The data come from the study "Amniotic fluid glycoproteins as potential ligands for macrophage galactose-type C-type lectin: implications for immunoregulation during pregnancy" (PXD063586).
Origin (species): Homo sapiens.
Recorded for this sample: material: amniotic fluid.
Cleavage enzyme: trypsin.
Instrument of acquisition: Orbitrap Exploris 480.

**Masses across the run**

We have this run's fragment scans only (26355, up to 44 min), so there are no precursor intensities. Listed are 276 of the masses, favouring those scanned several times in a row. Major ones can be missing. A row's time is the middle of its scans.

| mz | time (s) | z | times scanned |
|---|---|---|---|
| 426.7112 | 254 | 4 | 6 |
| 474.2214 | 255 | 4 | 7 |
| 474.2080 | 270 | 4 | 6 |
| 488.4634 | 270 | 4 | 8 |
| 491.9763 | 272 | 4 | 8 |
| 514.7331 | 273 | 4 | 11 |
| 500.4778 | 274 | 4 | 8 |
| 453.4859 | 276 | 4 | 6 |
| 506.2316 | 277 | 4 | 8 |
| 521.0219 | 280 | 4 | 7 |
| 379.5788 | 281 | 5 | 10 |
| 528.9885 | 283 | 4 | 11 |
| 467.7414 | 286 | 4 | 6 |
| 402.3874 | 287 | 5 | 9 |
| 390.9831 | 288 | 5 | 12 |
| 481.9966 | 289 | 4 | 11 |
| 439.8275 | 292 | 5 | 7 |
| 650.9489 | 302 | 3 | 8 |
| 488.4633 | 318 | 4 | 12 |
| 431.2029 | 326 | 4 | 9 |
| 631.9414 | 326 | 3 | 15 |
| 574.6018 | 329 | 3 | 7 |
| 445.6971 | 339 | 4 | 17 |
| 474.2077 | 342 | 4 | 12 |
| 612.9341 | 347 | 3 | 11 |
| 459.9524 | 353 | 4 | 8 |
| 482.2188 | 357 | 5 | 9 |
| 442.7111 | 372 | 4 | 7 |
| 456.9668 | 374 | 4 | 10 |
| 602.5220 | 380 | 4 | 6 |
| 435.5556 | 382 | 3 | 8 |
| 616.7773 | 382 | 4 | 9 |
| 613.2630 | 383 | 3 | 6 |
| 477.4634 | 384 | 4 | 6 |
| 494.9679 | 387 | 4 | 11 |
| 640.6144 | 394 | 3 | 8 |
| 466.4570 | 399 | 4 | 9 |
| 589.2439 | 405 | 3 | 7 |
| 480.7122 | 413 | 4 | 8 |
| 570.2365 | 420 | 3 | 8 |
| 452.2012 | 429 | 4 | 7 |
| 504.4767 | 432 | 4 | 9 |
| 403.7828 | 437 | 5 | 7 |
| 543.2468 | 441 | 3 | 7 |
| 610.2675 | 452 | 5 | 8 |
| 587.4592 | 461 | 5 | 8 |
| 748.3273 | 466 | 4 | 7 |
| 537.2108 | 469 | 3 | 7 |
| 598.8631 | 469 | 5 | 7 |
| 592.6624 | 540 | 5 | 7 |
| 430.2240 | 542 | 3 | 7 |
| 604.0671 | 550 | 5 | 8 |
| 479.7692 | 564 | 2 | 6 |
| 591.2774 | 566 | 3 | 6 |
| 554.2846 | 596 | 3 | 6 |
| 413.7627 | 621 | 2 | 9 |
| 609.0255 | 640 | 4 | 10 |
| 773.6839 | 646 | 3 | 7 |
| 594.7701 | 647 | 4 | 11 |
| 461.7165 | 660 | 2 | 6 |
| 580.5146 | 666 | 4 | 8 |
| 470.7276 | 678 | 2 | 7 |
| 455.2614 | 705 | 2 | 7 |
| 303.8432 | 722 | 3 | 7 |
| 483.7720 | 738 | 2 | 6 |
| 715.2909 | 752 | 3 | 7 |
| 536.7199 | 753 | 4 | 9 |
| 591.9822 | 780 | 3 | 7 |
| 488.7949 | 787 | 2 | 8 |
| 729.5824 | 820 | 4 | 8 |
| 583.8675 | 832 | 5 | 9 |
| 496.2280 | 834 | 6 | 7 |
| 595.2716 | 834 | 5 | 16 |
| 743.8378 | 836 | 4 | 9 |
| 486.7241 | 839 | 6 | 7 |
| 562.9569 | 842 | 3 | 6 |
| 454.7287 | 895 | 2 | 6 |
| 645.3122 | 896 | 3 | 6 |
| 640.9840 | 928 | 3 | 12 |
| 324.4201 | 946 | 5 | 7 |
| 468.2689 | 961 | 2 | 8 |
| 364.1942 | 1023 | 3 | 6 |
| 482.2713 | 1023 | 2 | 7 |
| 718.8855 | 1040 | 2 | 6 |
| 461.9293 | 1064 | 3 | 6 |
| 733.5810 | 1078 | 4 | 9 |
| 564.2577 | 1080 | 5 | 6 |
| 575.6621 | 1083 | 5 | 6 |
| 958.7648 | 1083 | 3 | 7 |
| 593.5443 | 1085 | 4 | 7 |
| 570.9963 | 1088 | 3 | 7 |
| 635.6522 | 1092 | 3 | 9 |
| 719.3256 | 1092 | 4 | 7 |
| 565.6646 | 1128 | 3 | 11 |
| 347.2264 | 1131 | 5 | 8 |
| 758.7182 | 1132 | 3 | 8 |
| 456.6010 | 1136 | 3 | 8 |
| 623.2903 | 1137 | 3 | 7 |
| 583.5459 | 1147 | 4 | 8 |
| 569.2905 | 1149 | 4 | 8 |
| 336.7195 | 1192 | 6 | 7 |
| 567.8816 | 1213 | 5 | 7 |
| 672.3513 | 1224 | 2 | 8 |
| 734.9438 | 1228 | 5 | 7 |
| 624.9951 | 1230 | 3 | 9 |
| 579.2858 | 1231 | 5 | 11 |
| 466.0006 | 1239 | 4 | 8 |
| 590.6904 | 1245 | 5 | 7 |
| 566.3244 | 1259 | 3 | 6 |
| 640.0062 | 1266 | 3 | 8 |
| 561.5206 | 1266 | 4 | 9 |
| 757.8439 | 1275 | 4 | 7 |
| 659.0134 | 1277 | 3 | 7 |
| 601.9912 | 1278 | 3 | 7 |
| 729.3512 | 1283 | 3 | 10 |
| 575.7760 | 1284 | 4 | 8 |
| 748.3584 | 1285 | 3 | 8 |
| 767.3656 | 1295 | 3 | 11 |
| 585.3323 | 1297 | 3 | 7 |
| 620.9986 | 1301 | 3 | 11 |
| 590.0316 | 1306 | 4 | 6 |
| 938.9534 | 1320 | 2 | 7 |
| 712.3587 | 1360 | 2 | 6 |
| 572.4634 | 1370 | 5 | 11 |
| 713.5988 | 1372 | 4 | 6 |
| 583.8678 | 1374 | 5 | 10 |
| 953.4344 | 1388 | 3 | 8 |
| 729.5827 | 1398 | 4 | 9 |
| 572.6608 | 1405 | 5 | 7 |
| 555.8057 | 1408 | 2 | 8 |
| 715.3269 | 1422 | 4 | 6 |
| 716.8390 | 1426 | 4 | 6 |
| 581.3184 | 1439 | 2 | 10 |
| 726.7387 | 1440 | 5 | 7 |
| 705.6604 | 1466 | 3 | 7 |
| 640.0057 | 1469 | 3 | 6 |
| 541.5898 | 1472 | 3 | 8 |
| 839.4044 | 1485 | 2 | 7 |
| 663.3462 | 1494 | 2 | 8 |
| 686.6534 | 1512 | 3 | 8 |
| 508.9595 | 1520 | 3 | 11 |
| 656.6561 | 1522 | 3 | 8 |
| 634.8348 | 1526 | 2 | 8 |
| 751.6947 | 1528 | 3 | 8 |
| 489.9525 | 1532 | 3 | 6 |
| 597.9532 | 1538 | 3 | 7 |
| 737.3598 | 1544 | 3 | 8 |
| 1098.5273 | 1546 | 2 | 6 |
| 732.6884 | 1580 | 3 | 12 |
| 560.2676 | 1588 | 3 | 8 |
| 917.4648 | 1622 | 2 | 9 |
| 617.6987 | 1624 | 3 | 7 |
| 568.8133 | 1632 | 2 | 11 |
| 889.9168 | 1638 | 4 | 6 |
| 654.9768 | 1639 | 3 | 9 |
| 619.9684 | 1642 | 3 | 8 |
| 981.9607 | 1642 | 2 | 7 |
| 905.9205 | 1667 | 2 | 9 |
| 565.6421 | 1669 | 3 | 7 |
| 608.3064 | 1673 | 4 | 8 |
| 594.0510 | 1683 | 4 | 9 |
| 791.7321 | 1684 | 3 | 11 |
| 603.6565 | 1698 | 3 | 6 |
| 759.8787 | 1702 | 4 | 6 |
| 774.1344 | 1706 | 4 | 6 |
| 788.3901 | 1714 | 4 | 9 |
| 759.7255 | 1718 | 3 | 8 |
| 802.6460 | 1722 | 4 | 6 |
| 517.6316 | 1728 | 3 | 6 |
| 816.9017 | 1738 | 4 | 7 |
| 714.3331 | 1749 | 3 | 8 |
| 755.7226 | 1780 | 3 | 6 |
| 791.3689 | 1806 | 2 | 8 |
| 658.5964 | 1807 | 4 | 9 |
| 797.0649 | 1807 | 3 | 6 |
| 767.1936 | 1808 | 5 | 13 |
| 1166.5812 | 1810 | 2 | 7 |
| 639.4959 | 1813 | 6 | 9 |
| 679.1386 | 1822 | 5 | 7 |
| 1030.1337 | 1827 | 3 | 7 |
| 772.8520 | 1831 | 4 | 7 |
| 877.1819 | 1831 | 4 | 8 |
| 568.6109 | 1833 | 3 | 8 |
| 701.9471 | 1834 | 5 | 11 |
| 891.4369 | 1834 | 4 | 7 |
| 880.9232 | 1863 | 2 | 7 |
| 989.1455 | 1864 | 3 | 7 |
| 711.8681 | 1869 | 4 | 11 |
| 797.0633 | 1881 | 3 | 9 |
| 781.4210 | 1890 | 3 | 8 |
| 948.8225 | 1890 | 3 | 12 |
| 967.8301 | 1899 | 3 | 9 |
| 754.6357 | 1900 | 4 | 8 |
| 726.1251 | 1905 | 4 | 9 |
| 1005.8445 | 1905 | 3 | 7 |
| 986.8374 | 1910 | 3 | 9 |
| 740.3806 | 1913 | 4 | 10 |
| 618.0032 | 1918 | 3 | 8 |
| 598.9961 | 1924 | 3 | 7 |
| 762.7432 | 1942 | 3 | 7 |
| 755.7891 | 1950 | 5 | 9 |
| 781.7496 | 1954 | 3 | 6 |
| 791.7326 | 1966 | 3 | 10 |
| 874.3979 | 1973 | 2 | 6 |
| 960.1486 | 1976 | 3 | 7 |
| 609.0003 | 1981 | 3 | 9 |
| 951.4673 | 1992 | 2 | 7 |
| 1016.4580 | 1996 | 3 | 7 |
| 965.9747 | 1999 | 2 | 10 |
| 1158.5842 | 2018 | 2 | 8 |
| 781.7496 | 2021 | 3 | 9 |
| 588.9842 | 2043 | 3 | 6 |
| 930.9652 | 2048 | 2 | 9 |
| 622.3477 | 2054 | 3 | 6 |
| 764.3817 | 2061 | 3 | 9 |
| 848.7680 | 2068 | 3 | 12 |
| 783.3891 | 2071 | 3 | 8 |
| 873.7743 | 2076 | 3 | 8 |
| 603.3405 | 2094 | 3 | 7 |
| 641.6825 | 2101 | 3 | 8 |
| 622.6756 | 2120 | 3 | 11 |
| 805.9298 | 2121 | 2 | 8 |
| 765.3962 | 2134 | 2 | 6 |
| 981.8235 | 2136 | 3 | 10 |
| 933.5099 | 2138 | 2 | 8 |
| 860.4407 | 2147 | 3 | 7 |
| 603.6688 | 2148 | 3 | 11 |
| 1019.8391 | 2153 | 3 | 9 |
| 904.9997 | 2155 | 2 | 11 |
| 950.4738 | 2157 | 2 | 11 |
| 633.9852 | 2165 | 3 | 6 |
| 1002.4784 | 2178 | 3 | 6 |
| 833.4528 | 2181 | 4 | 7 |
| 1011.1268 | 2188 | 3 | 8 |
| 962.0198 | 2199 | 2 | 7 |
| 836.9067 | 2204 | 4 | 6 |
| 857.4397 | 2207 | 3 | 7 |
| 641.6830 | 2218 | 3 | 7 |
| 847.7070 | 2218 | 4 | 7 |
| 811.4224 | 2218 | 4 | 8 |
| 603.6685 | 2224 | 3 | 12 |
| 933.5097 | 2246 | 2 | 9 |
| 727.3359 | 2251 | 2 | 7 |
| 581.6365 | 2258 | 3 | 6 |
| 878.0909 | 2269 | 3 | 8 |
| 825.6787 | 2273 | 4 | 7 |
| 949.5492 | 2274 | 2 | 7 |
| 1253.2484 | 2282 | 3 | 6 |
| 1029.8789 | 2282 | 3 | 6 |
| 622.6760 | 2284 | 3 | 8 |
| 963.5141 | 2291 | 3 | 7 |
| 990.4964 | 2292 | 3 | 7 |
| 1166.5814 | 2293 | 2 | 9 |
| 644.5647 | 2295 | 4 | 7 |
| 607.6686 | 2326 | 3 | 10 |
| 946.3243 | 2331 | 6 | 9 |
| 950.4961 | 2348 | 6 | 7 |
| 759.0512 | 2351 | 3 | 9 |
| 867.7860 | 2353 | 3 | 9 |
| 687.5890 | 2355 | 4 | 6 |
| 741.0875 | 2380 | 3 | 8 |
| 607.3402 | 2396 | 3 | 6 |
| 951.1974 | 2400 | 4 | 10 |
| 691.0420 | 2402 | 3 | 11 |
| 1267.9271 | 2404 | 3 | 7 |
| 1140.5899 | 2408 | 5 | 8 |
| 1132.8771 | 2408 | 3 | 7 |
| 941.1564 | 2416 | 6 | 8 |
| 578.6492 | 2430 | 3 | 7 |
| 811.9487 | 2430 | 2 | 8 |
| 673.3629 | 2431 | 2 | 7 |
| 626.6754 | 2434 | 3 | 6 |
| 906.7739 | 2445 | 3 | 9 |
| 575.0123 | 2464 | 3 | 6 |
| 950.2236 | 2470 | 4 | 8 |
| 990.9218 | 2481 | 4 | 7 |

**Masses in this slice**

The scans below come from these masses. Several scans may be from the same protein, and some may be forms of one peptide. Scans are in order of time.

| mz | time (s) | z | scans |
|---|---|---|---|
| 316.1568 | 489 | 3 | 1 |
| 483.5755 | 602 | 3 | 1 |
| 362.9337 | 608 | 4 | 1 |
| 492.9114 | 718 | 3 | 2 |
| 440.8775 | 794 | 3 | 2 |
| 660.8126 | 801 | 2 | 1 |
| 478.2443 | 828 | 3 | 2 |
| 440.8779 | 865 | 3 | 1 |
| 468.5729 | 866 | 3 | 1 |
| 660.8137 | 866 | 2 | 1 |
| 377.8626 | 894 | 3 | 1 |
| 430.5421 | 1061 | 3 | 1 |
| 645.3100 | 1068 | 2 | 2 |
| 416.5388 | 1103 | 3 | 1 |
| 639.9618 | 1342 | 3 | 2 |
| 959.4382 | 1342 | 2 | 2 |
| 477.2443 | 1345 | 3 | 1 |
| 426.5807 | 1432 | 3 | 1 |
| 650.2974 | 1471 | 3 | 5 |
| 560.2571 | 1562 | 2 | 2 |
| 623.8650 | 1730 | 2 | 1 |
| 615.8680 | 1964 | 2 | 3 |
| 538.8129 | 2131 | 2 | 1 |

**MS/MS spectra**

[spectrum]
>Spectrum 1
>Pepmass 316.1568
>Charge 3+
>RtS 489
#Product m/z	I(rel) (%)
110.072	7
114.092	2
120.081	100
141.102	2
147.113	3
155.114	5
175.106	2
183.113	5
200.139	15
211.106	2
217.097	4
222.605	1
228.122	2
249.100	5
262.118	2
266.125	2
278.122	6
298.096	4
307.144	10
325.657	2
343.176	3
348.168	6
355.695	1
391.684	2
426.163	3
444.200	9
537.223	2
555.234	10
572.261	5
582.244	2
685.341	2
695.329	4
What each peak is:
| m/z | ion |
|---|---|
| 147.113 | y1 +K |
| 307.144 | y2 +C[Carbamidomethyl] |
| 444.200 | y3 +H |
| 222.605 | y3^2 |
| 572.261 | y4 +Q |
| 685.341 | y5 +I |
| 343.176 | y5^2 |
| 262.118 | b2 +FN |
| 555.234 | y4-NH3 |
| 278.122 | y4-NH3^2 |
| 391.684 | y6-NH3^2 |
| 266.125 | internal QH |
| 298.096 | internal HC[Carbamidomethyl] |
| 110.072 | H immonium |
| 120.081 | F immonium |
Leading candidate: FNIQHC[Carbamidomethyl]K
Est. probability: 0.98
Other candidates: none close

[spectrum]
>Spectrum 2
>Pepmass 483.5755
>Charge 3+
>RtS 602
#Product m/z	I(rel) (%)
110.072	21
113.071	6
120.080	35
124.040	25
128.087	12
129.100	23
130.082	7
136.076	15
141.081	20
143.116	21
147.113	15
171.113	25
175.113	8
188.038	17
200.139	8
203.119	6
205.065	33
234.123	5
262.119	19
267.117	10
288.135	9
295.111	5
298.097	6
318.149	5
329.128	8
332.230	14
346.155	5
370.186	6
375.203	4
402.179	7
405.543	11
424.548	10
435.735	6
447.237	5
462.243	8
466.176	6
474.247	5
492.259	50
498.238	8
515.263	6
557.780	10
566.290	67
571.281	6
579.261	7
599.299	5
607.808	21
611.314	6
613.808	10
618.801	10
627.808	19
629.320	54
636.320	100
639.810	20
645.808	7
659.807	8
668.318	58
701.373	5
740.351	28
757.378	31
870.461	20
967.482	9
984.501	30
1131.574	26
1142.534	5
What each peak is:
| m/z | ion |
|---|---|
| 147.113 | y1 +K |
| 332.230 | y2 +K[Carbamidomethyl] |
| 492.259 | y3 +C[Carbamidomethyl] |
| 629.320 | y4 +H |
| 757.378 | y5 +Q |
| 870.461 | y6 +I |
| 435.735 | y6^2 |
| 984.501 | y7 +N |
| 1131.574 | y8 +F |
| 566.290 | y8^2 |
| 639.810 | y9^2 +M[Oxidation] |
| 668.318 | y10^2 +G |
| 171.113 | b2 +LG |
| 318.149 | b3 +M[Oxidation] |
| 579.261 | b5 +FN |
| 474.247 | y3-H2O |
| 740.351 | y5-NH3 |
| 967.482 | y7-NH3 |
| 557.780 | y8-NH3^2 |
| 607.808 | y9-CH4SO^2 |
| 636.320 | y10-CH4SO^2 |
| 659.807 | y10-NH3^2 |
| 515.263 | b5-CH4SO |
| 143.116 | a2 |
| 462.243 | precursor-CH4SO^3 |
| 205.065 | internal GM[Oxidation] |
| 234.123 | internal FN-CO |
| 262.119 | internal FN |
| 267.117 | internal M[Oxidation]F-CO |
| 295.111 | internal M[Oxidation]F |
| 298.097 | internal HC[Carbamidomethyl] |
| 346.155 | internal C[Carbamidomethyl]K[Carbamidomethyl] |
| 375.203 | internal FNI |
| 466.176 | internal GM[Oxidation]FN |
| 110.072 | H immonium |
| 120.080 | F immonium |
Leading candidate: LGM[Oxidation]FNIQHC[Carbamidomethyl]K[Carbamidomethyl]K
Est. probability: 0.90
Other candidates: none close

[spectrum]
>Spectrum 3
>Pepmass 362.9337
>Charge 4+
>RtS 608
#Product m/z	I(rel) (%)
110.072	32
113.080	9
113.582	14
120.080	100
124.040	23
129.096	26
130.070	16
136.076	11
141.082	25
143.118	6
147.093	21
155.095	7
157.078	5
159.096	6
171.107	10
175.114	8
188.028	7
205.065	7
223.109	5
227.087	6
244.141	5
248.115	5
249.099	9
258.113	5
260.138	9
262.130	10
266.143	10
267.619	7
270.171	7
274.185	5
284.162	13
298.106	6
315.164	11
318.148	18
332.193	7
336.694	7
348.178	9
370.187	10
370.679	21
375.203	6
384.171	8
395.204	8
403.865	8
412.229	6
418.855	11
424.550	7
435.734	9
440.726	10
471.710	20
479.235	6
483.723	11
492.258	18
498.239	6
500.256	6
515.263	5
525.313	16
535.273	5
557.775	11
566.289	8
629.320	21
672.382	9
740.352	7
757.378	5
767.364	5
The same neutral mass as scan 2, at another charge and at about the same time. The peaks in common include that scan's b3, y3, y4, y5, y6^2 and y8^2.
What each peak is:
| m/z | ion |
|---|---|
| 492.258 | y3 +C[Carbamidomethyl]K[Carbamidomethyl]K |
| 629.320 | y4 +H |
| 315.164 | y4^2 |
| 757.378 | y5 +Q |
| 435.734 | y6^2 +I |
| 566.289 | y8^2 +FN |
| 318.148 | b3 +LGM[Oxidation] |
| 479.235 | b8^2 |
| 740.352 | y5-NH3 |
| 370.679 | y5-NH3^2 |
| 557.775 | y8-NH3^2 |
| 515.263 | b5-CH4SO |
| 143.118 | a2 |
| 375.203 | internal FNI |
| 110.072 | H immonium |
| 120.080 | F immonium |
Leading candidate: LGM[Oxidation]FNIQHC[Carbamidomethyl]K[Carbamidomethyl]K
Est. probability: 0.70
Other candidates: another sequence or form (confidence 0.30)

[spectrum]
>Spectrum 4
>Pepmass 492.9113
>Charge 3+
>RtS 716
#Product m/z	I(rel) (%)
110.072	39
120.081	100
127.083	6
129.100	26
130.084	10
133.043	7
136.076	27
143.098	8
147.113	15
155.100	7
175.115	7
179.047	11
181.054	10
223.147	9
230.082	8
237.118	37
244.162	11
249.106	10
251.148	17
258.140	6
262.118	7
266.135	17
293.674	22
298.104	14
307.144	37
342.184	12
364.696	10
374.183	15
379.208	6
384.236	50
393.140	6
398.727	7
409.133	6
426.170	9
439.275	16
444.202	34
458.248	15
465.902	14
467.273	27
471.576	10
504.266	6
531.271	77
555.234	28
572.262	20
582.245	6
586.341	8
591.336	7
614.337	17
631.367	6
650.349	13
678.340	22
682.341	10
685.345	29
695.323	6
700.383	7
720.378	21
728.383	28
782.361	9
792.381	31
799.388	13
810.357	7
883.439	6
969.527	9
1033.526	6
Against scan 1, the neutral mass is about 530.26 Da heavier. The peaks in common include that scan's y1, y2, y3, y4 and y5. Shifted by that mass: that scan's b2 to 792.381 (b6 here).
What each peak is:
| m/z | ion |
|---|---|
| 147.113 | y1 +K |
| 307.144 | y2 +C[Carbamidomethyl] |
| 444.202 | y3 +H |
| 572.262 | y4 +Q |
| 685.345 | y5 +I |
| 799.388 | y6 +N |
| 384.236 | b3 +[Carbamidomethyl]-RLG |
| 531.271 | b4 +M[Oxidation] |
| 678.340 | b5 +F |
| 792.381 | b6 +N |
| 1033.526 | b8 +IQ |
| 555.234 | y4-NH3 |
| 782.361 | y6-NH3 |
| 467.273 | b4-CH4SO |
| 614.337 | b5-CH4SO |
| 728.383 | b6-CH4SO |
| 969.527 | b8-CH4SO |
| 650.349 | a5 |
| 471.576 | precursor-CH4SO^3 |
| 262.118 | internal FN |
| 379.208 | internal IQH |
| 110.072 | H immonium |
| 120.081 | F immonium |
| 133.043 | C(cam) immonium |
Leading candidate: [Carbamidomethyl]-RLGM[Oxidation]FNIQHC[Carbamidomethyl]K
Est. probability: 0.75
Other candidates: another sequence or form (confidence 0.25)

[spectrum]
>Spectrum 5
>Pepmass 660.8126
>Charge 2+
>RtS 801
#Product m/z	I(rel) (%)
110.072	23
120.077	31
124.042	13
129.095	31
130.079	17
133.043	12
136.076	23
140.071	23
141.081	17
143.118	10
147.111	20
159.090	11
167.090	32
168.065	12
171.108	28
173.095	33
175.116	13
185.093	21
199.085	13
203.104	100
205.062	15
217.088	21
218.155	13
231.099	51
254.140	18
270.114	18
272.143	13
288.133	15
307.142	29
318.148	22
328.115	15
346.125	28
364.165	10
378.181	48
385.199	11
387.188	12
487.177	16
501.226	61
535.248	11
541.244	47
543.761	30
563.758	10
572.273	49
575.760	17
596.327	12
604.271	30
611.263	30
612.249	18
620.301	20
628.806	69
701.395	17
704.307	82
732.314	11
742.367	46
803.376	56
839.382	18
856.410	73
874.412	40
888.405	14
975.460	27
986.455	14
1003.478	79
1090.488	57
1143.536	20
Compared with scan 2, the neutral mass is about 128.09 Da lighter. Shared peaks include scan 2's b3 and y1. Moved by the same mass, divided by the ion's charge: scan 2's y4 to 501.226 (y3 here), y6 to 742.367 (y5 here), y7 to 856.410 (y6 here), y8 to 1003.478 (y7 here), y9^2 to 575.760 (y8^2 here).
What each peak is:
| m/z | ion |
|---|---|
| 147.111 | y1 +K |
| 307.142 | y2 +C[Carbamidomethyl] |
| 501.226 | y3 +H[Carbamidomethyl] |
| 742.367 | y5 +IQ |
| 856.410 | y6 +N |
| 1003.478 | y7 +F |
| 575.760 | y8^2 +M[Oxidation] |
| 604.271 | y9^2 +G |
| 318.148 | b3 +LGM[Oxidation] |
| 839.382 | y6-NH3 |
| 986.455 | y7-NH3 |
| 543.761 | y8-CH4SO^2 |
| 1143.536 | y9-CH4SO |
| 572.273 | y9-CH4SO^2 |
| 803.376 | b7-NH3 |
| 143.118 | a2 |
| 110.072 | H immonium |
| 133.043 | C(cam) immonium |
Leading candidate: LGM[Oxidation]FNIQH[Carbamidomethyl]C[Carbamidomethyl]K
Est. probability: 0.90
Other candidates: none close

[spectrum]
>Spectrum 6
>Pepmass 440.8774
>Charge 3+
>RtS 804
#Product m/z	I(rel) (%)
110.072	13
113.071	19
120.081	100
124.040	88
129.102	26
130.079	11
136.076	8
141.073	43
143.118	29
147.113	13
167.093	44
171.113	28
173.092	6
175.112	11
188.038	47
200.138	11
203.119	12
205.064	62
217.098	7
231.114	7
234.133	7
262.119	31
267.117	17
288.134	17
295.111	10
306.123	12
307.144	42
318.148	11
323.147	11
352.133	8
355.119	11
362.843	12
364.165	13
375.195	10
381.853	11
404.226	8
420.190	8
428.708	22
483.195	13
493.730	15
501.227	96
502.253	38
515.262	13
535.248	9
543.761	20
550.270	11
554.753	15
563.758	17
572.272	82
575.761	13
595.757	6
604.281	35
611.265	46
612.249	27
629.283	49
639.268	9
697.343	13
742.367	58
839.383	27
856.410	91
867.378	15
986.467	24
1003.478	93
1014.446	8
The same neutral mass as scan 5, in a different charge state and at about the same time. Shared peaks include scan 5's b3, y1, y2, y3, y5, y6, y7 and y8^2.
What each peak is:
| m/z | ion |
|---|---|
| 147.113 | y1 +K |
| 307.144 | y2 +C[Carbamidomethyl] |
| 501.227 | y3 +H[Carbamidomethyl] |
| 629.283 | y4 +Q |
| 742.367 | y5 +I |
| 856.410 | y6 +N |
| 428.708 | y6^2 |
| 1003.478 | y7 +F |
| 575.761 | y8^2 +M[Oxidation] |
| 171.113 | b2 +LG |
| 318.148 | b3 +M[Oxidation] |
| 129.102 | y1-H2O |
| 839.383 | y6-NH3 |
| 493.730 | y7-NH3^2 |
| 543.761 | y8-CH4SO^2 |
| 595.757 | y9-NH3^2 |
| 515.262 | b5-CH4SO |
| 143.118 | a2 |
| 205.064 | internal GM[Oxidation] |
| 262.119 | internal FN |
| 267.117 | internal M[Oxidation]F-CO |
| 295.111 | internal M[Oxidation]F |
| 323.147 | internal QH[Carbamidomethyl] |
| 352.133 | internal GM[Oxidation]F |
| 355.119 | internal H[Carbamidomethyl]C[Carbamidomethyl] |
| 550.270 | internal NIQH[Carbamidomethyl] |
| 110.072 | H immonium |
| 120.081 | F immonium |
Leading candidate: LGM[Oxidation]FNIQH[Carbamidomethyl]C[Carbamidomethyl]K
Est. probability: 0.90
Other candidates: none close

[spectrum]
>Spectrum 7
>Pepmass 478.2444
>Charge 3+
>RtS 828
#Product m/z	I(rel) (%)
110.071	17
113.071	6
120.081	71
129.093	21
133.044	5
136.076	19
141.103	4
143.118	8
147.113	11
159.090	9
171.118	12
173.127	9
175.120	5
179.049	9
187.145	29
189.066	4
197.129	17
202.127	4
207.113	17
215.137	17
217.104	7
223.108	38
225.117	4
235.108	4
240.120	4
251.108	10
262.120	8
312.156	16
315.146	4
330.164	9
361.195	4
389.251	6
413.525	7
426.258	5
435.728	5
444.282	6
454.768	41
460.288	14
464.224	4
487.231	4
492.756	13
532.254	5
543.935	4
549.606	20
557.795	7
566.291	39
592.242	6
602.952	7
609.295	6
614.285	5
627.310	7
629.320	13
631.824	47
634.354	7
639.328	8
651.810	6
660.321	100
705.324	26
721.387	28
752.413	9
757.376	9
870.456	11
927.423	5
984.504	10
What each peak is:
| m/z | ion |
|---|---|
| 147.113 | y1 +K |
| 629.320 | y4 +HC[Carbamidomethyl]K[Carbamidomethyl] |
| 757.376 | y5 +Q |
| 870.456 | y6 +I |
| 984.504 | y7 +N |
| 492.756 | y7^2 |
| 566.291 | y8^2 +F |
| 660.321 | y10^2 +GM |
| 651.810 | y10-NH3^2 |
| 143.118 | a2 |
| 110.071 | H immonium |
| 120.081 | F immonium |
| 133.044 | C(cam) immonium |
Leading candidate: LGMFNIQHC[Carbamidomethyl]K[Carbamidomethyl]K
Est. probability: 0.35
Other candidates: LGMFNIQH[Carbamidomethyl]C[Carbamidomethyl]KK (confidence 0.35); another sequence or form (confidence 0.30)

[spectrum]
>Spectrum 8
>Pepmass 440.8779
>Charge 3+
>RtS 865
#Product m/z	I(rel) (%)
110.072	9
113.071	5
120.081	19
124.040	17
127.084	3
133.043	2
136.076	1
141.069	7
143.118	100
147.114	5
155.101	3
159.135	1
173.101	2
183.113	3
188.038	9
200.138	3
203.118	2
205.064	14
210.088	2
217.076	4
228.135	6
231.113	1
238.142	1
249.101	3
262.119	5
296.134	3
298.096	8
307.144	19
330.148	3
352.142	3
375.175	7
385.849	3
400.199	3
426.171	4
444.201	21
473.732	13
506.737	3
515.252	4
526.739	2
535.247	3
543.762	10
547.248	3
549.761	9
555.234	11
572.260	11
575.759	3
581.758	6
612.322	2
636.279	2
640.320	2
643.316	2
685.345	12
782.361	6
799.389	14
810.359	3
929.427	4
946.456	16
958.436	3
Compared with scan 1, the neutral mass is about 374.16 Da heavier. The peaks in common include scan 1's y1, y2, y3, y4 and y5. Shifted by that mass: that scan's b2 to 636.279 (b5 here).
What each peak is:
| m/z | ion |
|---|---|
| 147.114 | y1 +K |
| 307.144 | y2 +C[Carbamidomethyl] |
| 444.201 | y3 +H |
| 572.260 | y4 +Q |
| 685.345 | y5 +I |
| 799.389 | y6 +N |
| 400.199 | y6^2 |
| 946.456 | y7 +F |
| 473.732 | y7^2 |
| 547.248 | y8^2 +M[Oxidation] |
| 575.759 | y9^2 +G |
| 228.135 | b2 +[Carbamidomethyl]-LG |
| 375.175 | b3 +M[Oxidation] |
| 636.279 | b5 +FN |
| 555.234 | y4-NH3 |
| 782.361 | y6-NH3 |
| 929.427 | y7-NH3 |
| 515.252 | y8-CH4SO^2 |
| 543.762 | y9-CH4SO^2 |
| 143.118 | a1 |
| 200.138 | a2 |
| 205.064 | internal GM[Oxidation] |
| 262.119 | internal FN |
| 298.096 | internal HC[Carbamidomethyl] |
| 110.072 | H immonium |
| 120.081 | F immonium |
| 133.043 | C(cam) immonium |
Leading candidate: [Carbamidomethyl]-LGM[Oxidation]FNIQHC[Carbamidomethyl]K
Est. probability: 0.90
Other candidates: none close

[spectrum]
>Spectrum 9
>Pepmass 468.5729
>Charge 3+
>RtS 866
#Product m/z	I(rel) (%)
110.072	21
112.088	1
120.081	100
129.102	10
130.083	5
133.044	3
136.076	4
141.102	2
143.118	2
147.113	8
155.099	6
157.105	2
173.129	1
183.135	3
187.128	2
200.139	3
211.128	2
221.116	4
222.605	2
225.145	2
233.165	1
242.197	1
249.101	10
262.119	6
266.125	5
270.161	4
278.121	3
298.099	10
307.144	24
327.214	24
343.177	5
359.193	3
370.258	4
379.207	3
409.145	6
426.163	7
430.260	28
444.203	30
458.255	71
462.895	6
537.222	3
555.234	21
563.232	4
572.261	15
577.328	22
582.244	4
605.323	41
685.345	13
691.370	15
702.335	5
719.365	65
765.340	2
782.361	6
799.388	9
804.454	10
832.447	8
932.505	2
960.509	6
Compared with scan 1, this peptide measures about 457.25 Da heavier. The peaks in common include that scan's y1, y2, y3, y3^2, y4, y5 and y5^2. Shifted by that mass: scan 1's b2 to 719.365 (b6 here).
What each peak is:
| m/z | ion |
|---|---|
| 147.113 | y1 +K |
| 307.144 | y2 +C[Carbamidomethyl] |
| 444.203 | y3 +H |
| 222.605 | y3^2 |
| 572.261 | y4 +Q |
| 685.345 | y5 +I |
| 343.177 | y5^2 |
| 799.388 | y6 +N |
| 327.214 | b3 +RLG |
| 458.255 | b4 +M |
| 605.323 | b5 +F |
| 719.365 | b6 +N |
| 832.447 | b7 +I |
| 960.509 | b8 +Q |
| 129.102 | y1-H2O |
| 555.234 | y4-NH3 |
| 278.121 | y4-NH3^2 |
| 782.361 | y6-NH3 |
| 221.116 | b4-NH3^2 |
| 702.335 | b6-NH3 |
| 242.197 | a2 |
| 430.260 | a4 |
| 577.328 | a5 |
| 691.370 | a6 |
| 804.454 | a7 |
| 462.895 | precursor-NH3^3 |
| 262.119 | internal FN |
| 266.125 | internal QH |
| 298.099 | internal HC[Carbamidomethyl] |
| 379.207 | internal IQH |
| 110.072 | H immonium |
| 112.088 | R-NH3 immonium |
| 120.081 | F immonium |
| 133.044 | C(cam) immonium |
Leading candidate: RLGMFNIQHC[Carbamidomethyl]K
Est. probability: 0.99
Other candidates: none close

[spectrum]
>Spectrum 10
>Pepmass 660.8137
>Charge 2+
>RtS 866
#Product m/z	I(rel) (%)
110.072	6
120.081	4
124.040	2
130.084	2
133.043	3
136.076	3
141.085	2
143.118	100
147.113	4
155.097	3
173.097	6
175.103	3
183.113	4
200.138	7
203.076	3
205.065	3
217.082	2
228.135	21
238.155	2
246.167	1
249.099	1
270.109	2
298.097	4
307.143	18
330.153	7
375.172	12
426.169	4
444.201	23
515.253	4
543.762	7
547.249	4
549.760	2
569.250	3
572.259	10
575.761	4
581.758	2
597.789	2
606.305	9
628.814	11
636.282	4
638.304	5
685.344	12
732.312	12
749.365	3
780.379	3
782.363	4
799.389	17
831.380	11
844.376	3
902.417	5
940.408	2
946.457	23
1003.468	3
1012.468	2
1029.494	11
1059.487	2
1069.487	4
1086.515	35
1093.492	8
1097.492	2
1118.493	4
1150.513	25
Same neutral mass as scan 8, at another charge and at about the same time. Shared peaks include scan 8's y2, y3, y4, y5, y6, y7, y8^2 and y9^2.
What each peak is:
| m/z | ion |
|---|---|
| 147.113 | y1 +K |
| 307.143 | y2 +C[Carbamidomethyl] |
| 444.201 | y3 +H |
| 572.259 | y4 +Q |
| 685.344 | y5 +I |
| 799.389 | y6 +N |
| 946.457 | y7 +F |
| 1093.492 | y8 +M[Oxidation] |
| 547.249 | y8^2 |
| 1150.513 | y9 +G |
| 575.761 | y9^2 |
| 228.135 | b2 +[Carbamidomethyl]-LG |
| 375.172 | b3 +M[Oxidation] |
| 636.282 | b5 +FN |
| 749.365 | b6 +I |
| 130.084 | y1-NH3 |
| 782.363 | y6-NH3 |
| 1029.494 | y8-CH4SO |
| 515.253 | y8-CH4SO^2 |
| 1086.515 | y9-CH4SO |
| 543.762 | y9-CH4SO^2 |
| 143.118 | a1 |
| 200.138 | a2 |
| 628.814 | precursor-CH4SO^2 |
| 205.065 | internal GM[Oxidation] |
| 298.097 | internal HC[Carbamidomethyl] |
| 110.072 | H immonium |
| 120.081 | F immonium |
| 133.043 | C(cam) immonium |
Leading candidate: [Carbamidomethyl]-LGM[Oxidation]FNIQHC[Carbamidomethyl]K
Est. probability: 0.85
Other candidates: another sequence or form (confidence 0.15)

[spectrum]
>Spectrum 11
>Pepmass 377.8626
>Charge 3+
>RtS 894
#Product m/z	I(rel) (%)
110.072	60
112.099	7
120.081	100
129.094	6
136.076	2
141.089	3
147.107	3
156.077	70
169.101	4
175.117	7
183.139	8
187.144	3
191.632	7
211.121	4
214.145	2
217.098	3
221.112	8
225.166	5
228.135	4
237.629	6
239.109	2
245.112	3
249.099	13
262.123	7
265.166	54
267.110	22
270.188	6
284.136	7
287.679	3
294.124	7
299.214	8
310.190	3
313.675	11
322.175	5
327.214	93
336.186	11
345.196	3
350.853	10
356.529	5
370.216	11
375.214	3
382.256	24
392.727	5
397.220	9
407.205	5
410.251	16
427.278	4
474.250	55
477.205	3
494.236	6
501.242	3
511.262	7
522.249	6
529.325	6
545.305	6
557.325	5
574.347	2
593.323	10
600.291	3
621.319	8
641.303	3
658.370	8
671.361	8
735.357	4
What each peak is:
| m/z | ion |
|---|---|
| 156.077 | y1 +H |
| 284.136 | y2 +Q |
| 397.220 | y3 +I |
| 511.262 | y4 +N |
| 327.214 | b3 +RLG |
| 474.250 | b4 +M[Oxidation] |
| 237.629 | b4^2 |
| 621.319 | b5 +F |
| 735.357 | b6 +N |
| 267.110 | y2-NH3 |
| 494.236 | y4-NH3 |
| 641.303 | y5-NH3 |
| 310.190 | b3-NH3 |
| 410.251 | b4-CH4SO |
| 671.361 | b6-CH4SO |
| 593.323 | a5 |
| 356.529 | precursor-CH4SO^3 |
| 228.135 | internal NI |
| 110.072 | H immonium |
| 120.081 | F immonium |
Leading candidate: RLGM[Oxidation]FNIQH
Est. probability: 0.99
Other candidates: none close

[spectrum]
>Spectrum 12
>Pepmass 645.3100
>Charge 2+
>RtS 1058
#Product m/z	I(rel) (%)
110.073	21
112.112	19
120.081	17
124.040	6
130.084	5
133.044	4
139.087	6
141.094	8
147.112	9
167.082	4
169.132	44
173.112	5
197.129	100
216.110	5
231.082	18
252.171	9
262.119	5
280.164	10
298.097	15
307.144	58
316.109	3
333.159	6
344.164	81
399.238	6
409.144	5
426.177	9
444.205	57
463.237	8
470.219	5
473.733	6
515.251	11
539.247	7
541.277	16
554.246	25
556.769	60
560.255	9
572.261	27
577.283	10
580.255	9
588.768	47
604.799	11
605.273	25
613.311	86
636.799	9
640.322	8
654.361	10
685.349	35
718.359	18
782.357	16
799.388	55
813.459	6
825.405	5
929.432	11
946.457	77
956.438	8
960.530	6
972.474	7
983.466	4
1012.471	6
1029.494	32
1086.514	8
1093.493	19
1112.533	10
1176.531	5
What each peak is: none made
Leading candidate: no peptide assigned

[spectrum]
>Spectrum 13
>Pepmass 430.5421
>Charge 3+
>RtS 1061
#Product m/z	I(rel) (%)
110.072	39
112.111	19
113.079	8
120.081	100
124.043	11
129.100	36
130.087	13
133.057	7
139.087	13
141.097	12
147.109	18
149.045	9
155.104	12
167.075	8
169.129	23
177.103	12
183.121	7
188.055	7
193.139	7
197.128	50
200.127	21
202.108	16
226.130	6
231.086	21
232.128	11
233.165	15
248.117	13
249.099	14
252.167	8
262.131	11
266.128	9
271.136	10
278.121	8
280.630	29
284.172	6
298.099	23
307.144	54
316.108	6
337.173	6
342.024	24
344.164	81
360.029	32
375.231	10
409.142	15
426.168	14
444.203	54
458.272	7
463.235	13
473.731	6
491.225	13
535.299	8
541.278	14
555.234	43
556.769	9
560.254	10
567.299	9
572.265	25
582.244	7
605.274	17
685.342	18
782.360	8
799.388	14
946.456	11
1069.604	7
Against scan 8, the neutral mass is about 31.01 Da lighter. The peaks in common include scan 8's y2, y3, y4, y5, y6, y7 and y7^2. Moved by the same mass: scan 8's b2 to 197.128, b3 to 344.164, b5 to 605.274.
What each peak is:
| m/z | ion |
|---|---|
| 307.144 | y2 +C[Carbamidomethyl]K |
| 444.203 | y3 +H |
| 572.265 | y4 +Q |
| 685.342 | y5 +I |
| 799.388 | y6 +N |
| 946.456 | y7 +F |
| 473.731 | y7^2 |
| 197.128 | b2 +[Delta:H(2)C(2)]-LG |
| 344.164 | b3 +M[Oxidation] |
| 491.225 | b4 +F |
| 605.274 | b5 +N |
| 130.087 | y1-NH3 |
| 555.234 | y4-NH3 |
| 278.121 | y4-NH3^2 |
| 782.360 | y6-NH3 |
| 541.278 | b5-CH4SO |
| 112.111 | a1 |
| 463.235 | a4 |
| 298.099 | internal HC[Carbamidomethyl] |
| 110.072 | H immonium |
| 120.081 | F immonium |
Leading candidate: [Delta:H(2)C(2)]-LGM[Oxidation]FNIQHC[Carbamidomethyl]K
Est. probability: 0.90
Other candidates: none close

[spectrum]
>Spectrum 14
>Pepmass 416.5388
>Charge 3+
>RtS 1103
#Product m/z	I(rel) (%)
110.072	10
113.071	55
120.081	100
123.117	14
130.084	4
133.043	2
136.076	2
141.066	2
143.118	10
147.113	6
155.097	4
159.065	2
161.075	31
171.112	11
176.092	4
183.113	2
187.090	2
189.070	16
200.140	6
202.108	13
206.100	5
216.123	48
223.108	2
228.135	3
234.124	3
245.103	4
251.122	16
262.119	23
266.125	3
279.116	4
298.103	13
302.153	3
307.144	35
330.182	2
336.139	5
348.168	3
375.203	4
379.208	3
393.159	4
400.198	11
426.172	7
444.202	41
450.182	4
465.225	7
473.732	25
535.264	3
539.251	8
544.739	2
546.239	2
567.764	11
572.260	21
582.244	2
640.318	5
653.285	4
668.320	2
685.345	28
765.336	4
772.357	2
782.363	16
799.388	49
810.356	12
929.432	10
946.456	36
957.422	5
Compared with scan 6, this peptide measures about 73.02 Da lighter. Shared peaks include scan 6's b2, y1 and y2. Shifted by that mass, divided by the ion's charge: that scan's y8^2 to 539.251.
What each peak is:
| m/z | ion |
|---|---|
| 147.113 | y1 +K |
| 307.144 | y2 +C[Carbamidomethyl] |
| 444.202 | y3 +H |
| 572.260 | y4 +Q |
| 685.345 | y5 +I |
| 799.388 | y6 +N |
| 400.198 | y6^2 |
| 946.456 | y7 +F |
| 473.732 | y7^2 |
| 539.251 | y8^2 +M |
| 567.764 | y9^2 +G |
| 171.112 | b2 +LG |
| 302.153 | b3 +M |
| 130.084 | y1-NH3 |
| 668.320 | y5-NH3 |
| 782.363 | y6-NH3 |
| 929.432 | y7-NH3 |
| 546.239 | b5-NH3 |
| 143.118 | a2 |
| 161.075 | internal GM-CO |
| 189.070 | internal GM |
| 200.140 | internal NI-CO |
| 228.135 | internal NI |
| 234.124 | internal FN-CO |
| 251.122 | internal MF-CO |
| 262.119 | internal FN |
| 266.125 | internal QH |
| 279.116 | internal MF |
| 336.139 | internal GMF |
| 375.203 | internal FNI |
| 379.208 | internal IQH |
| 393.159 | internal MFN |
| 450.182 | internal GMFN |
| 110.072 | H immonium |
| 120.081 | F immonium |
| 133.043 | C(cam) immonium |
Leading candidate: LGMFNIQHC[Carbamidomethyl]K
Est. probability: 0.99
Other candidates: none close

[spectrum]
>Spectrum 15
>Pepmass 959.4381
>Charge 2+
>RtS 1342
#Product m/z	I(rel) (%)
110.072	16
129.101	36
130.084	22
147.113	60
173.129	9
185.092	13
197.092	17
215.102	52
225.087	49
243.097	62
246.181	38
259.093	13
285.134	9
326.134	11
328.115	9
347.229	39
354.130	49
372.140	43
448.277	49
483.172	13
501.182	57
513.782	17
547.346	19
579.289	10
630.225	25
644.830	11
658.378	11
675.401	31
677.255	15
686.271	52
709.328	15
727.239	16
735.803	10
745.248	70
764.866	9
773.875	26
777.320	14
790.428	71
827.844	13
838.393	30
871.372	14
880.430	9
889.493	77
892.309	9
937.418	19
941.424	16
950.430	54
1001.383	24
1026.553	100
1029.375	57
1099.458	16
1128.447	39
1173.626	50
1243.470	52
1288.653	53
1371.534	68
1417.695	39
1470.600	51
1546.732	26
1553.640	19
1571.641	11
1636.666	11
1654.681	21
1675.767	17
What each peak is:
| m/z | ion |
|---|---|
| 147.113 | y1 +K |
| 246.181 | y2 +V |
| 347.229 | y3 +T |
| 448.277 | y4 +T |
| 547.346 | y5 +V |
| 675.401 | y6 +Q |
| 790.428 | y7 +D |
| 889.493 | y8 +V |
| 1026.553 | y9 +H |
| 513.782 | y9^2 |
| 1173.626 | y10 +F |
| 1288.653 | y11 +D |
| 644.830 | y11^2 |
| 1417.695 | y12 +E |
| 1546.732 | y13 +E |
| 773.875 | y13^2 |
| 1675.767 | y14 +E |
| 838.393 | y14^2 |
| 243.097 | b2 +[Delta:H(2)C(2)]-DT |
| 372.140 | b3 +E |
| 501.182 | b4 +E |
| 630.225 | b5 +E |
| 745.248 | b6 +D |
| 1029.375 | b8 +FH |
| 1128.447 | b9 +V |
| 1243.470 | b10 +D |
| 1371.534 | b11 +Q |
| 686.271 | b11^2 |
| 1470.600 | b12 +V |
| 735.803 | b12^2 |
| 1571.641 | b13 +T |
| 129.101 | y1-H2O |
| 130.084 | y1-NH3 |
| 658.378 | y6-NH3 |
| 764.866 | y13-H2O^2 |
| 225.087 | b2-H2O |
| 354.130 | b3-H2O |
| 483.172 | b4-H2O |
| 727.239 | b6-H2O |
| 1553.640 | b13-H2O |
| 777.320 | b13-H2O^2 |
| 1654.681 | b14-H2O |
| 827.844 | b14-H2O^2 |
| 215.102 | a2 |
| 1001.383 | a8 |
| 950.430 | precursor-H2O^2 |
| 259.093 | internal EE |
| 285.134 | internal FH |
| 110.072 | H immonium |
Leading candidate: [Delta:H(2)C(2)]-DTEEEDFHVDQVTTVK
Est. probability: 0.80
Other candidates: another sequence or form (confidence 0.20)

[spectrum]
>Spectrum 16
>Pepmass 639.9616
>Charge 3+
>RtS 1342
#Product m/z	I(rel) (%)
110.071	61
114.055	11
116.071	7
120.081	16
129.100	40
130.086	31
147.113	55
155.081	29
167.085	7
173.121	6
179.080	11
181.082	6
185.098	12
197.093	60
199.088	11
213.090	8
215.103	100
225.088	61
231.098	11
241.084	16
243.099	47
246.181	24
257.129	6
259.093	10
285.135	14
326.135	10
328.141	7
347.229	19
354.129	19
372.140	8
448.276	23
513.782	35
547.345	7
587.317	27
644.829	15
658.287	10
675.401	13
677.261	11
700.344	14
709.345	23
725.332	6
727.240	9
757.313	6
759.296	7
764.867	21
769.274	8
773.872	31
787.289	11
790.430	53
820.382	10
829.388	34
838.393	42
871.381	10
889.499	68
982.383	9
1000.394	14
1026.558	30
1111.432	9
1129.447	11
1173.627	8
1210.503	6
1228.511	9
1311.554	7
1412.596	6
What each peak is:
| m/z | ion |
|---|---|
| 147.113 | y1 +K |
| 246.181 | y2 +V |
| 347.229 | y3 +T |
| 448.276 | y4 +T |
| 547.345 | y5 +V |
| 675.401 | y6 +Q |
| 790.430 | y7 +D |
| 889.499 | y8 +V |
| 1026.558 | y9 +H |
| 513.782 | y9^2 |
| 1173.627 | y10 +F |
| 587.317 | y10^2 |
| 644.829 | y11^2 +D |
| 709.345 | y12^2 +E |
| 773.872 | y13^2 +E |
| 838.393 | y14^2 +E |
| 243.099 | b2 +[Delta:H(2)C(2)]-DT |
| 372.140 | b3 +E |
| 130.086 | y1-NH3 |
| 700.344 | y12-H2O^2 |
| 764.867 | y13-H2O^2 |
| 829.388 | y14-H2O^2 |
| 225.088 | b2-H2O |
| 354.129 | b3-H2O |
| 727.240 | b6-H2O |
| 677.261 | b11-H2O^2 |
| 114.055 | a1 |
| 215.103 | a2 |
| 231.098 | internal TE |
| 241.084 | internal EE-H2O |
| 259.093 | internal EE |
| 285.135 | internal FH |
| 110.071 | H immonium |
| 120.081 | F immonium |
Leading candidate: [Delta:H(2)C(2)]-DTEEEDFHVDQVTTVK
Est. probability: 0.85
Other candidates: another sequence or form (confidence 0.15)

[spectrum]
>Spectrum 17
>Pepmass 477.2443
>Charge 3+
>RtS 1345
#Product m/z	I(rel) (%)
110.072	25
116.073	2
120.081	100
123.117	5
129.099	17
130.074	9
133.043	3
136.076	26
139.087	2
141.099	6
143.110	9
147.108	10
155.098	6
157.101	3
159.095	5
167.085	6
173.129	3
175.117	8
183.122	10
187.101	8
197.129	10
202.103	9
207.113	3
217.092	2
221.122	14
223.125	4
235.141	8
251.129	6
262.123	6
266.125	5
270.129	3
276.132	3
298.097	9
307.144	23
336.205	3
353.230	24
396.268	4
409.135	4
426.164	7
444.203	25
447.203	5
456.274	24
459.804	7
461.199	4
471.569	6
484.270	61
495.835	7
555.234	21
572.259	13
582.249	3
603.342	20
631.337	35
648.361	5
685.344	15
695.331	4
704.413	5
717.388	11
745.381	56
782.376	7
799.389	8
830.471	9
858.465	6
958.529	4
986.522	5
Compared with scan 9, this peptide measures about 26.01 Da heavier. The peaks in common include scan 9's y2, y3, y4, y5 and y6. Shifted by that mass: that scan's b3 to 353.230, b4 to 484.270, b5 to 631.337, b6 to 745.381, b7 to 858.465.
What each peak is:
| m/z | ion |
|---|---|
| 307.144 | y2 +C[Carbamidomethyl]K |
| 444.203 | y3 +H |
| 572.259 | y4 +Q |
| 685.344 | y5 +I |
| 799.389 | y6 +N |
| 183.122 | b1 +[Delta:H(2)C(2)]-R |
| 353.230 | b3 +LG |
| 484.270 | b4 +M |
| 631.337 | b5 +F |
| 745.381 | b6 +N |
| 858.465 | b7 +I |
| 986.522 | b8 +Q |
| 555.234 | y4-NH3 |
| 336.205 | b3-NH3 |
| 456.274 | a4 |
| 603.342 | a5 |
| 717.388 | a6 |
| 830.471 | a7 |
| 958.529 | a8 |
| 471.569 | precursor-NH3^3 |
| 266.125 | internal QH |
| 298.097 | internal HC[Carbamidomethyl] |
| 110.072 | H immonium |
| 120.081 | F immonium |
| 133.043 | C(cam) immonium |
Leading candidate: [Delta:H(2)C(2)]-RLGMFNIQHC[Carbamidomethyl]K
Est. probability: 0.90
Other candidates: none close

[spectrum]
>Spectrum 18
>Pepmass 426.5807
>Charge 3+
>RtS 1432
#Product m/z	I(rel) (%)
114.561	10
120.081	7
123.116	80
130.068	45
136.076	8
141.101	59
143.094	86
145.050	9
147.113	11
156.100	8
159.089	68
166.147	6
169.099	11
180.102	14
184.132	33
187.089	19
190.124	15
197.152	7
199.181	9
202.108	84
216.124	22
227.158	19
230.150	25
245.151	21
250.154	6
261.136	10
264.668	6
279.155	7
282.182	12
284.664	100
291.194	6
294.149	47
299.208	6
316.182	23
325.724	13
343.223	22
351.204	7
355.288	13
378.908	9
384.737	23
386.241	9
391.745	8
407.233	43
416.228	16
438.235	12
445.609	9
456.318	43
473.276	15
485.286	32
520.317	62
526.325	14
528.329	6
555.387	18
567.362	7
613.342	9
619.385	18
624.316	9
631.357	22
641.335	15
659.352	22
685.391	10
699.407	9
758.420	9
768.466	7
What each peak is:
| m/z | ion |
|---|---|
| 147.113 | y1 +K |
| 294.149 | y2 +M[Oxidation] |
| 407.233 | y3 +L |
| 520.317 | y4 +L |
| 619.385 | y5 +V |
| 299.208 | b2 +K[Carbamidomethyl]L |
| 386.241 | b3 +S |
| 473.276 | b4 +S |
| 659.352 | b5 +W |
| 758.420 | b6 +V |
| 230.150 | y2-CH4SO |
| 456.318 | y4-CH4SO |
| 555.387 | y5-CH4SO |
| 438.235 | y7-NH3^2 |
| 282.182 | b2-NH3 |
| 141.101 | b2-H2O^2 |
| 641.335 | b5-H2O |
| 631.357 | a5 |
| 159.089 | W immonium |
Leading candidate: K[Carbamidomethyl]LSSWVLLM[Oxidation]K
Est. probability: 0.40
Other candidates: [Carbamidomethyl]-KLSSWVLLM[Oxidation]K (confidence 0.35); another sequence or form (confidence 0.25)

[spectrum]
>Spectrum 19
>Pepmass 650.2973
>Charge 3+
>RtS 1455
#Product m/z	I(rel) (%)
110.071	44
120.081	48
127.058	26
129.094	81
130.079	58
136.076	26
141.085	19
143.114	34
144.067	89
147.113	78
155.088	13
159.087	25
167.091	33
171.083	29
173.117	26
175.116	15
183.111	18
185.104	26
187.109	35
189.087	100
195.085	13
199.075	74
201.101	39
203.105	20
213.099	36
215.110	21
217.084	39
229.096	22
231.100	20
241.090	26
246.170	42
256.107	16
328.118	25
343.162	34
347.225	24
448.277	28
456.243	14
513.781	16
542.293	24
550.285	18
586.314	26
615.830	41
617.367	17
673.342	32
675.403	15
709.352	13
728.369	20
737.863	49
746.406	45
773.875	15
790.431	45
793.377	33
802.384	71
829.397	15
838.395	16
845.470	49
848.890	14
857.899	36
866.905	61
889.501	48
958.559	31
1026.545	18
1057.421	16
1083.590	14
Relative to scan 16, the neutral mass is about 31.01 Da heavier. The peaks in common include scan 16's y1, y4, y6, y7 and y8.
What each peak is:
| m/z | ion |
|---|---|
| 147.113 | y1 +K |
| 448.277 | y4 +TTV |
| 675.403 | y6 +QV |
| 790.431 | y7 +D |
| 889.501 | y8 +V |
| 1083.590 | y9 +H[Carbamidomethyl] |
| 542.293 | y9^2 |
| 615.830 | y10^2 +F |
| 673.342 | y11^2 +D |
| 737.863 | y12^2 +E |
| 802.384 | y13^2 +E |
| 866.905 | y14^2 +E |
| 217.084 | b2 +DT |
| 793.377 | y13-H2O^2 |
| 857.899 | y14-H2O^2 |
| 328.118 | b3-H2O |
| 189.087 | a2 |
| 231.100 | internal TE |
| 343.162 | internal VDQ |
| 110.071 | H immonium |
| 120.081 | F immonium |
Leading candidate: DTEEEDFH[Carbamidomethyl]VDQVTTVK
Est. probability: 0.70
Other candidates: another sequence or form (confidence 0.30)

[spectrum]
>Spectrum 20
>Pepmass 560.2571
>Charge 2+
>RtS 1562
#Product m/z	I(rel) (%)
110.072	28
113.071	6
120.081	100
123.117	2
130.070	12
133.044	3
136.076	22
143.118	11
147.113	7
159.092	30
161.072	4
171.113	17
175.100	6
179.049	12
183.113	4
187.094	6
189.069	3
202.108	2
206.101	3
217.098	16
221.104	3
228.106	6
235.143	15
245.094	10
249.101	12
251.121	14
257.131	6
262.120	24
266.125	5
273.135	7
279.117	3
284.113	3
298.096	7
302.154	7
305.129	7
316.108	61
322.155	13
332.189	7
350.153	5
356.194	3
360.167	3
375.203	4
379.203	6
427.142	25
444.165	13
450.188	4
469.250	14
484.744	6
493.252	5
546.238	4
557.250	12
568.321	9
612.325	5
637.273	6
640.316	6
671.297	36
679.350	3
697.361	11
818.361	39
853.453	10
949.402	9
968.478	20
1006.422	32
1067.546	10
Against scan 14, the neutral mass is about 128.09 Da lighter. The peaks in common include scan 14's b2 and b3. Moved by the same mass: that scan's y2 to 179.049 (y1 here), y3 to 316.108 (y2 here), y4 to 444.165 (y3 here), y5 to 557.250 (y4 here), y6 to 671.297 (y5 here).
What each peak is:
| m/z | ion |
|---|---|
| 179.049 | y1 +C[Carbamidomethyl] |
| 316.108 | y2 +H |
| 444.165 | y3 +Q |
| 557.250 | y4 +I |
| 671.297 | y5 +N |
| 818.361 | y6 +F |
| 949.402 | y7 +M |
| 1006.422 | y8 +G |
| 171.113 | b2 +LG |
| 302.154 | b3 +M |
| 298.096 | y2-H2O |
| 427.142 | y3-NH3 |
| 546.238 | b5-NH3 |
| 143.118 | a2 |
| 189.069 | internal GM |
| 251.121 | internal MF-CO |
| 262.120 | internal FN |
| 266.125 | internal QH |
| 279.117 | internal MF |
| 356.194 | internal NIQ |
| 375.203 | internal FNI |
| 493.252 | internal NIQH |
| 110.072 | H immonium |
| 120.081 | F immonium |
| 133.044 | C(cam) immonium |
Leading candidate: LGMFNIQHC[Carbamidomethyl]
Est. probability: 0.99
Other candidates: none close

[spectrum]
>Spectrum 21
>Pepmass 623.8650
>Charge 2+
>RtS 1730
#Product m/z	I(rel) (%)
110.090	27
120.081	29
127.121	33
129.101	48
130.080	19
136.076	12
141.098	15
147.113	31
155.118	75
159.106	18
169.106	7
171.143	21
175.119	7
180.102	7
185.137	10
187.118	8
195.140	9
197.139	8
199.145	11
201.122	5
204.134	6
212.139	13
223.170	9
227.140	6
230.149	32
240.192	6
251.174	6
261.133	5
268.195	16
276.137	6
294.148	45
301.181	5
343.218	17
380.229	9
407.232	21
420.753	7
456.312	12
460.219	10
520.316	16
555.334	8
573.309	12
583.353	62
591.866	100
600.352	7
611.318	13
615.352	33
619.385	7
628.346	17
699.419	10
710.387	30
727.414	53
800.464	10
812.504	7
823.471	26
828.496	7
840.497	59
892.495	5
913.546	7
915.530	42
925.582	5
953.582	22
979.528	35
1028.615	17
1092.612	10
What each peak is:
| m/z | ion |
|---|---|
| 147.113 | y1 +K |
| 294.148 | y2 +M[Oxidation] |
| 407.232 | y3 +L |
| 520.316 | y4 +L |
| 619.385 | y5 +V |
| 892.495 | y7 +SW |
| 979.528 | y8 +S |
| 1092.612 | y9 +L |
| 155.118 | b1 +[Delta:H(2)C(2)]-K |
| 628.346 | b5 |
| 727.414 | b6 +V |
| 840.497 | b7 +L |
| 420.753 | b7^2 |
| 953.582 | b8 +L |
| 129.101 | y1-H2O |
| 230.149 | y2-CH4SO |
| 276.137 | y2-H2O |
| 828.496 | y7-CH4SO |
| 915.530 | y8-CH4SO |
| 1028.615 | y9-CH4SO |
| 251.174 | b2-NH3 |
| 611.318 | b5-NH3 |
| 710.387 | b6-NH3 |
| 823.471 | b7-NH3 |
| 127.121 | a1 |
| 600.352 | a5 |
| 699.419 | a6 |
| 812.504 | a7 |
| 925.582 | a8 |
| 591.866 | precursor-CH4SO^2 |
| 615.352 | precursor-NH3^2 |
| 201.122 | internal LS |
| 460.219 | internal SSWV |
Leading candidate: [Delta:H(2)C(2)]-KLSSWVLLM[Oxidation]K
Est. probability: 0.90
Other candidates: none close

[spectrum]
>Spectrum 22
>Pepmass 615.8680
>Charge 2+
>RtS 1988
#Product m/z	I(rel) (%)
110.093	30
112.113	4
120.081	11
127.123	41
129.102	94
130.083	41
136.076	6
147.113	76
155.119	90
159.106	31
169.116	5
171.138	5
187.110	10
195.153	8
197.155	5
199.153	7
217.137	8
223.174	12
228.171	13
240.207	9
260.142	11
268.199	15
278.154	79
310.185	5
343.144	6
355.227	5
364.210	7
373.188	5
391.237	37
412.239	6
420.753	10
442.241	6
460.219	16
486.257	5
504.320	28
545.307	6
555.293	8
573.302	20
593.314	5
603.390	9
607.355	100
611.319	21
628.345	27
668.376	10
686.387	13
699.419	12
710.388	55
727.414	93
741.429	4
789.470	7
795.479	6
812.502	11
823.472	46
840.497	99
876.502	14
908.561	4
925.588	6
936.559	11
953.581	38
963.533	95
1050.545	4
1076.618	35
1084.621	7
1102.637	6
Compared with scan 21, the neutral mass is about 15.99 Da lighter. Shared peaks include that scan's b1, b5, b6, b7, b7^2, b8 and y1. Shifted by that mass: that scan's y2 to 278.154, y3 to 391.237, y4 to 504.320, y5 to 603.390, y7 to 876.502.
What each peak is:
| m/z | ion |
|---|---|
| 147.113 | y1 +K |
| 278.154 | y2 +M |
| 391.237 | y3 +L |
| 504.320 | y4 +L |
| 603.390 | y5 +V |
| 789.470 | y6 +W |
| 876.502 | y7 +S |
| 963.533 | y8 +S |
| 1076.618 | y9 +L |
| 155.119 | b1 +[Delta:H(2)C(2)]-K |
| 268.199 | b2 +L |
| 628.345 | b5 +SSW |
| 727.414 | b6 +V |
| 364.210 | b6^2 |
| 840.497 | b7 +L |
| 420.753 | b7^2 |
| 953.581 | b8 +L |
| 1084.621 | b9 +M |
| 129.102 | y1-H2O |
| 260.142 | y2-H2O |
| 611.319 | b5-NH3 |
| 710.388 | b6-NH3 |
| 823.472 | b7-NH3 |
| 412.239 | b7-NH3^2 |
| 936.559 | b8-NH3 |
| 127.123 | a1 |
| 240.207 | a2 |
| 699.419 | a6 |
| 812.502 | a7 |
| 925.588 | a8 |
| 607.355 | precursor-NH3^2 |
| 373.188 | internal SWV |
| 460.219 | internal SSWV |
Leading candidate: [Delta:H(2)C(2)]-KLSSWVLLMK
Est. probability: 0.90
Other candidates: none close

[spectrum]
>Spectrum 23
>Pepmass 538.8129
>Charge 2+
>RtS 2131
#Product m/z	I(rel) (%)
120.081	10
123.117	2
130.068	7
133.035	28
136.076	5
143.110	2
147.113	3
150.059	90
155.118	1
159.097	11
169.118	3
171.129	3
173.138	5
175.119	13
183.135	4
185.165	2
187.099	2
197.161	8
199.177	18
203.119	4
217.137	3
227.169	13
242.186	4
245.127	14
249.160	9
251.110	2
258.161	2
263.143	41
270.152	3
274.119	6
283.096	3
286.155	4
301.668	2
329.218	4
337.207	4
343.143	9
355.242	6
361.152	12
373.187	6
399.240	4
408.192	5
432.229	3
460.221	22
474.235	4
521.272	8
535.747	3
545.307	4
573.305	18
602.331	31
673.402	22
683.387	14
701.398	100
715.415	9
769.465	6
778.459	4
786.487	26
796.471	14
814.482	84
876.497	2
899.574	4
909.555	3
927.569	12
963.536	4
What each peak is:
| m/z | ion |
|---|---|
| 150.059 | y1 +M |
| 263.143 | y2 +L |
| 242.186 | b2 +KL |
| 329.218 | b3 +S |
| 602.331 | b5 +SW |
| 301.668 | b5^2 |
| 701.398 | b6 +V |
| 814.482 | b7 +L |
| 927.569 | b8 +L |
| 683.387 | b6-H2O |
| 796.471 | b7-H2O |
| 909.555 | b8-H2O |
| 673.402 | a6 |
| 786.487 | a7 |
| 899.574 | a8 |
| 258.161 | internal WV-CO |
| 274.119 | internal SW |
| 286.155 | internal WV |
| 343.143 | internal SSW-H2O |
| 361.152 | internal SSW |
| 373.187 | internal SWV |
| 399.240 | internal WVL |
| 460.221 | internal SSWV |
| 474.235 | internal LSSW |
Leading candidate: KLSSWVLLM
Est. probability: 0.99
Other candidates: none close

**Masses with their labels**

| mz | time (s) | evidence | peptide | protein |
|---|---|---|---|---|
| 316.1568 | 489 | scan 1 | FNIQHC[Carbamidomethyl]K | SERPINA1 |
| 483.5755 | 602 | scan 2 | LGM[Oxidation]FNIQHC[Carbamidomethyl]K[Carbamidomethyl]K | SERPINA1 |
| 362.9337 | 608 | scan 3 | LGM[Oxidation]FNIQHC[Carbamidomethyl]K[Carbamidomethyl]K (uncertain) | SERPINA1, if the peptide is right |
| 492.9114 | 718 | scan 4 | [Carbamidomethyl]-RLGM[Oxidation]FNIQHC[Carbamidomethyl]K (uncertain) | SERPINA1, if the peptide is right |
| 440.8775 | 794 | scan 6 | LGM[Oxidation]FNIQH[Carbamidomethyl]C[Carbamidomethyl]K | SERPINA1 |
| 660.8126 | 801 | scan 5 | LGM[Oxidation]FNIQH[Carbamidomethyl]C[Carbamidomethyl]K | SERPINA1 |
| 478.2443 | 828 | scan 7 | LGMFNIQHC[Carbamidomethyl]K[Carbamidomethyl]K (only a guess) | SERPINA1, if the peptide is right |
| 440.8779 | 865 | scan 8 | [Carbamidomethyl]-LGM[Oxidation]FNIQHC[Carbamidomethyl]K | SERPINA1 |
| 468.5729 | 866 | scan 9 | RLGMFNIQHC[Carbamidomethyl]K | SERPINA1 |
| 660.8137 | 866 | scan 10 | [Carbamidomethyl]-LGM[Oxidation]FNIQHC[Carbamidomethyl]K | SERPINA1 |
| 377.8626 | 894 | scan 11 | RLGM[Oxidation]FNIQH | SERPINA1 |
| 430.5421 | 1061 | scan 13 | [Delta:H(2)C(2)]-LGM[Oxidation]FNIQHC[Carbamidomethyl]K | SERPINA1 |
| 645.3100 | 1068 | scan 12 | not assigned | - |
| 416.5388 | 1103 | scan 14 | LGMFNIQHC[Carbamidomethyl]K | SERPINA1 |
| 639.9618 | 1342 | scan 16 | [Delta:H(2)C(2)]-DTEEEDFHVDQVTTVK | SERPINA1 |
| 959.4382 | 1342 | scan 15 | [Delta:H(2)C(2)]-DTEEEDFHVDQVTTVK (uncertain) | SERPINA1, if the peptide is right |
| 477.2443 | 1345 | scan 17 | [Delta:H(2)C(2)]-RLGMFNIQHC[Carbamidomethyl]K | SERPINA1 |
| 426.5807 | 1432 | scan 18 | K[Carbamidomethyl]LSSWVLLM[Oxidation]K (only a guess) | SERPINA1, if the peptide is right |
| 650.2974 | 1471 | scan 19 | DTEEEDFH[Carbamidomethyl]VDQVTTVK (uncertain) | SERPINA1, if the peptide is right |
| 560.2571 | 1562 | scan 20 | LGMFNIQHC[Carbamidomethyl] | SERPINA1 |
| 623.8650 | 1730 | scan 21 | [Delta:H(2)C(2)]-KLSSWVLLM[Oxidation]K | SERPINA1 |
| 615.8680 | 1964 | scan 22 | [Delta:H(2)C(2)]-KLSSWVLLMK | SERPINA1 |
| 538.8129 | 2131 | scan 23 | KLSSWVLLM | SERPINA1 |

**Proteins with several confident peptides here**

- Scans 1, 2, 5, 6, 8, 9, 10, 11, 13, 14, 16, 17, 20, 21, 22 and 23: 9 peptides of Alpha-1-antitrypsin (SERPINA1, P01009). These scans cover residues 226-241 and 247-267 of its 418 residues. Scans 3, 4, 7, 15, 18 and 19 may belong here too.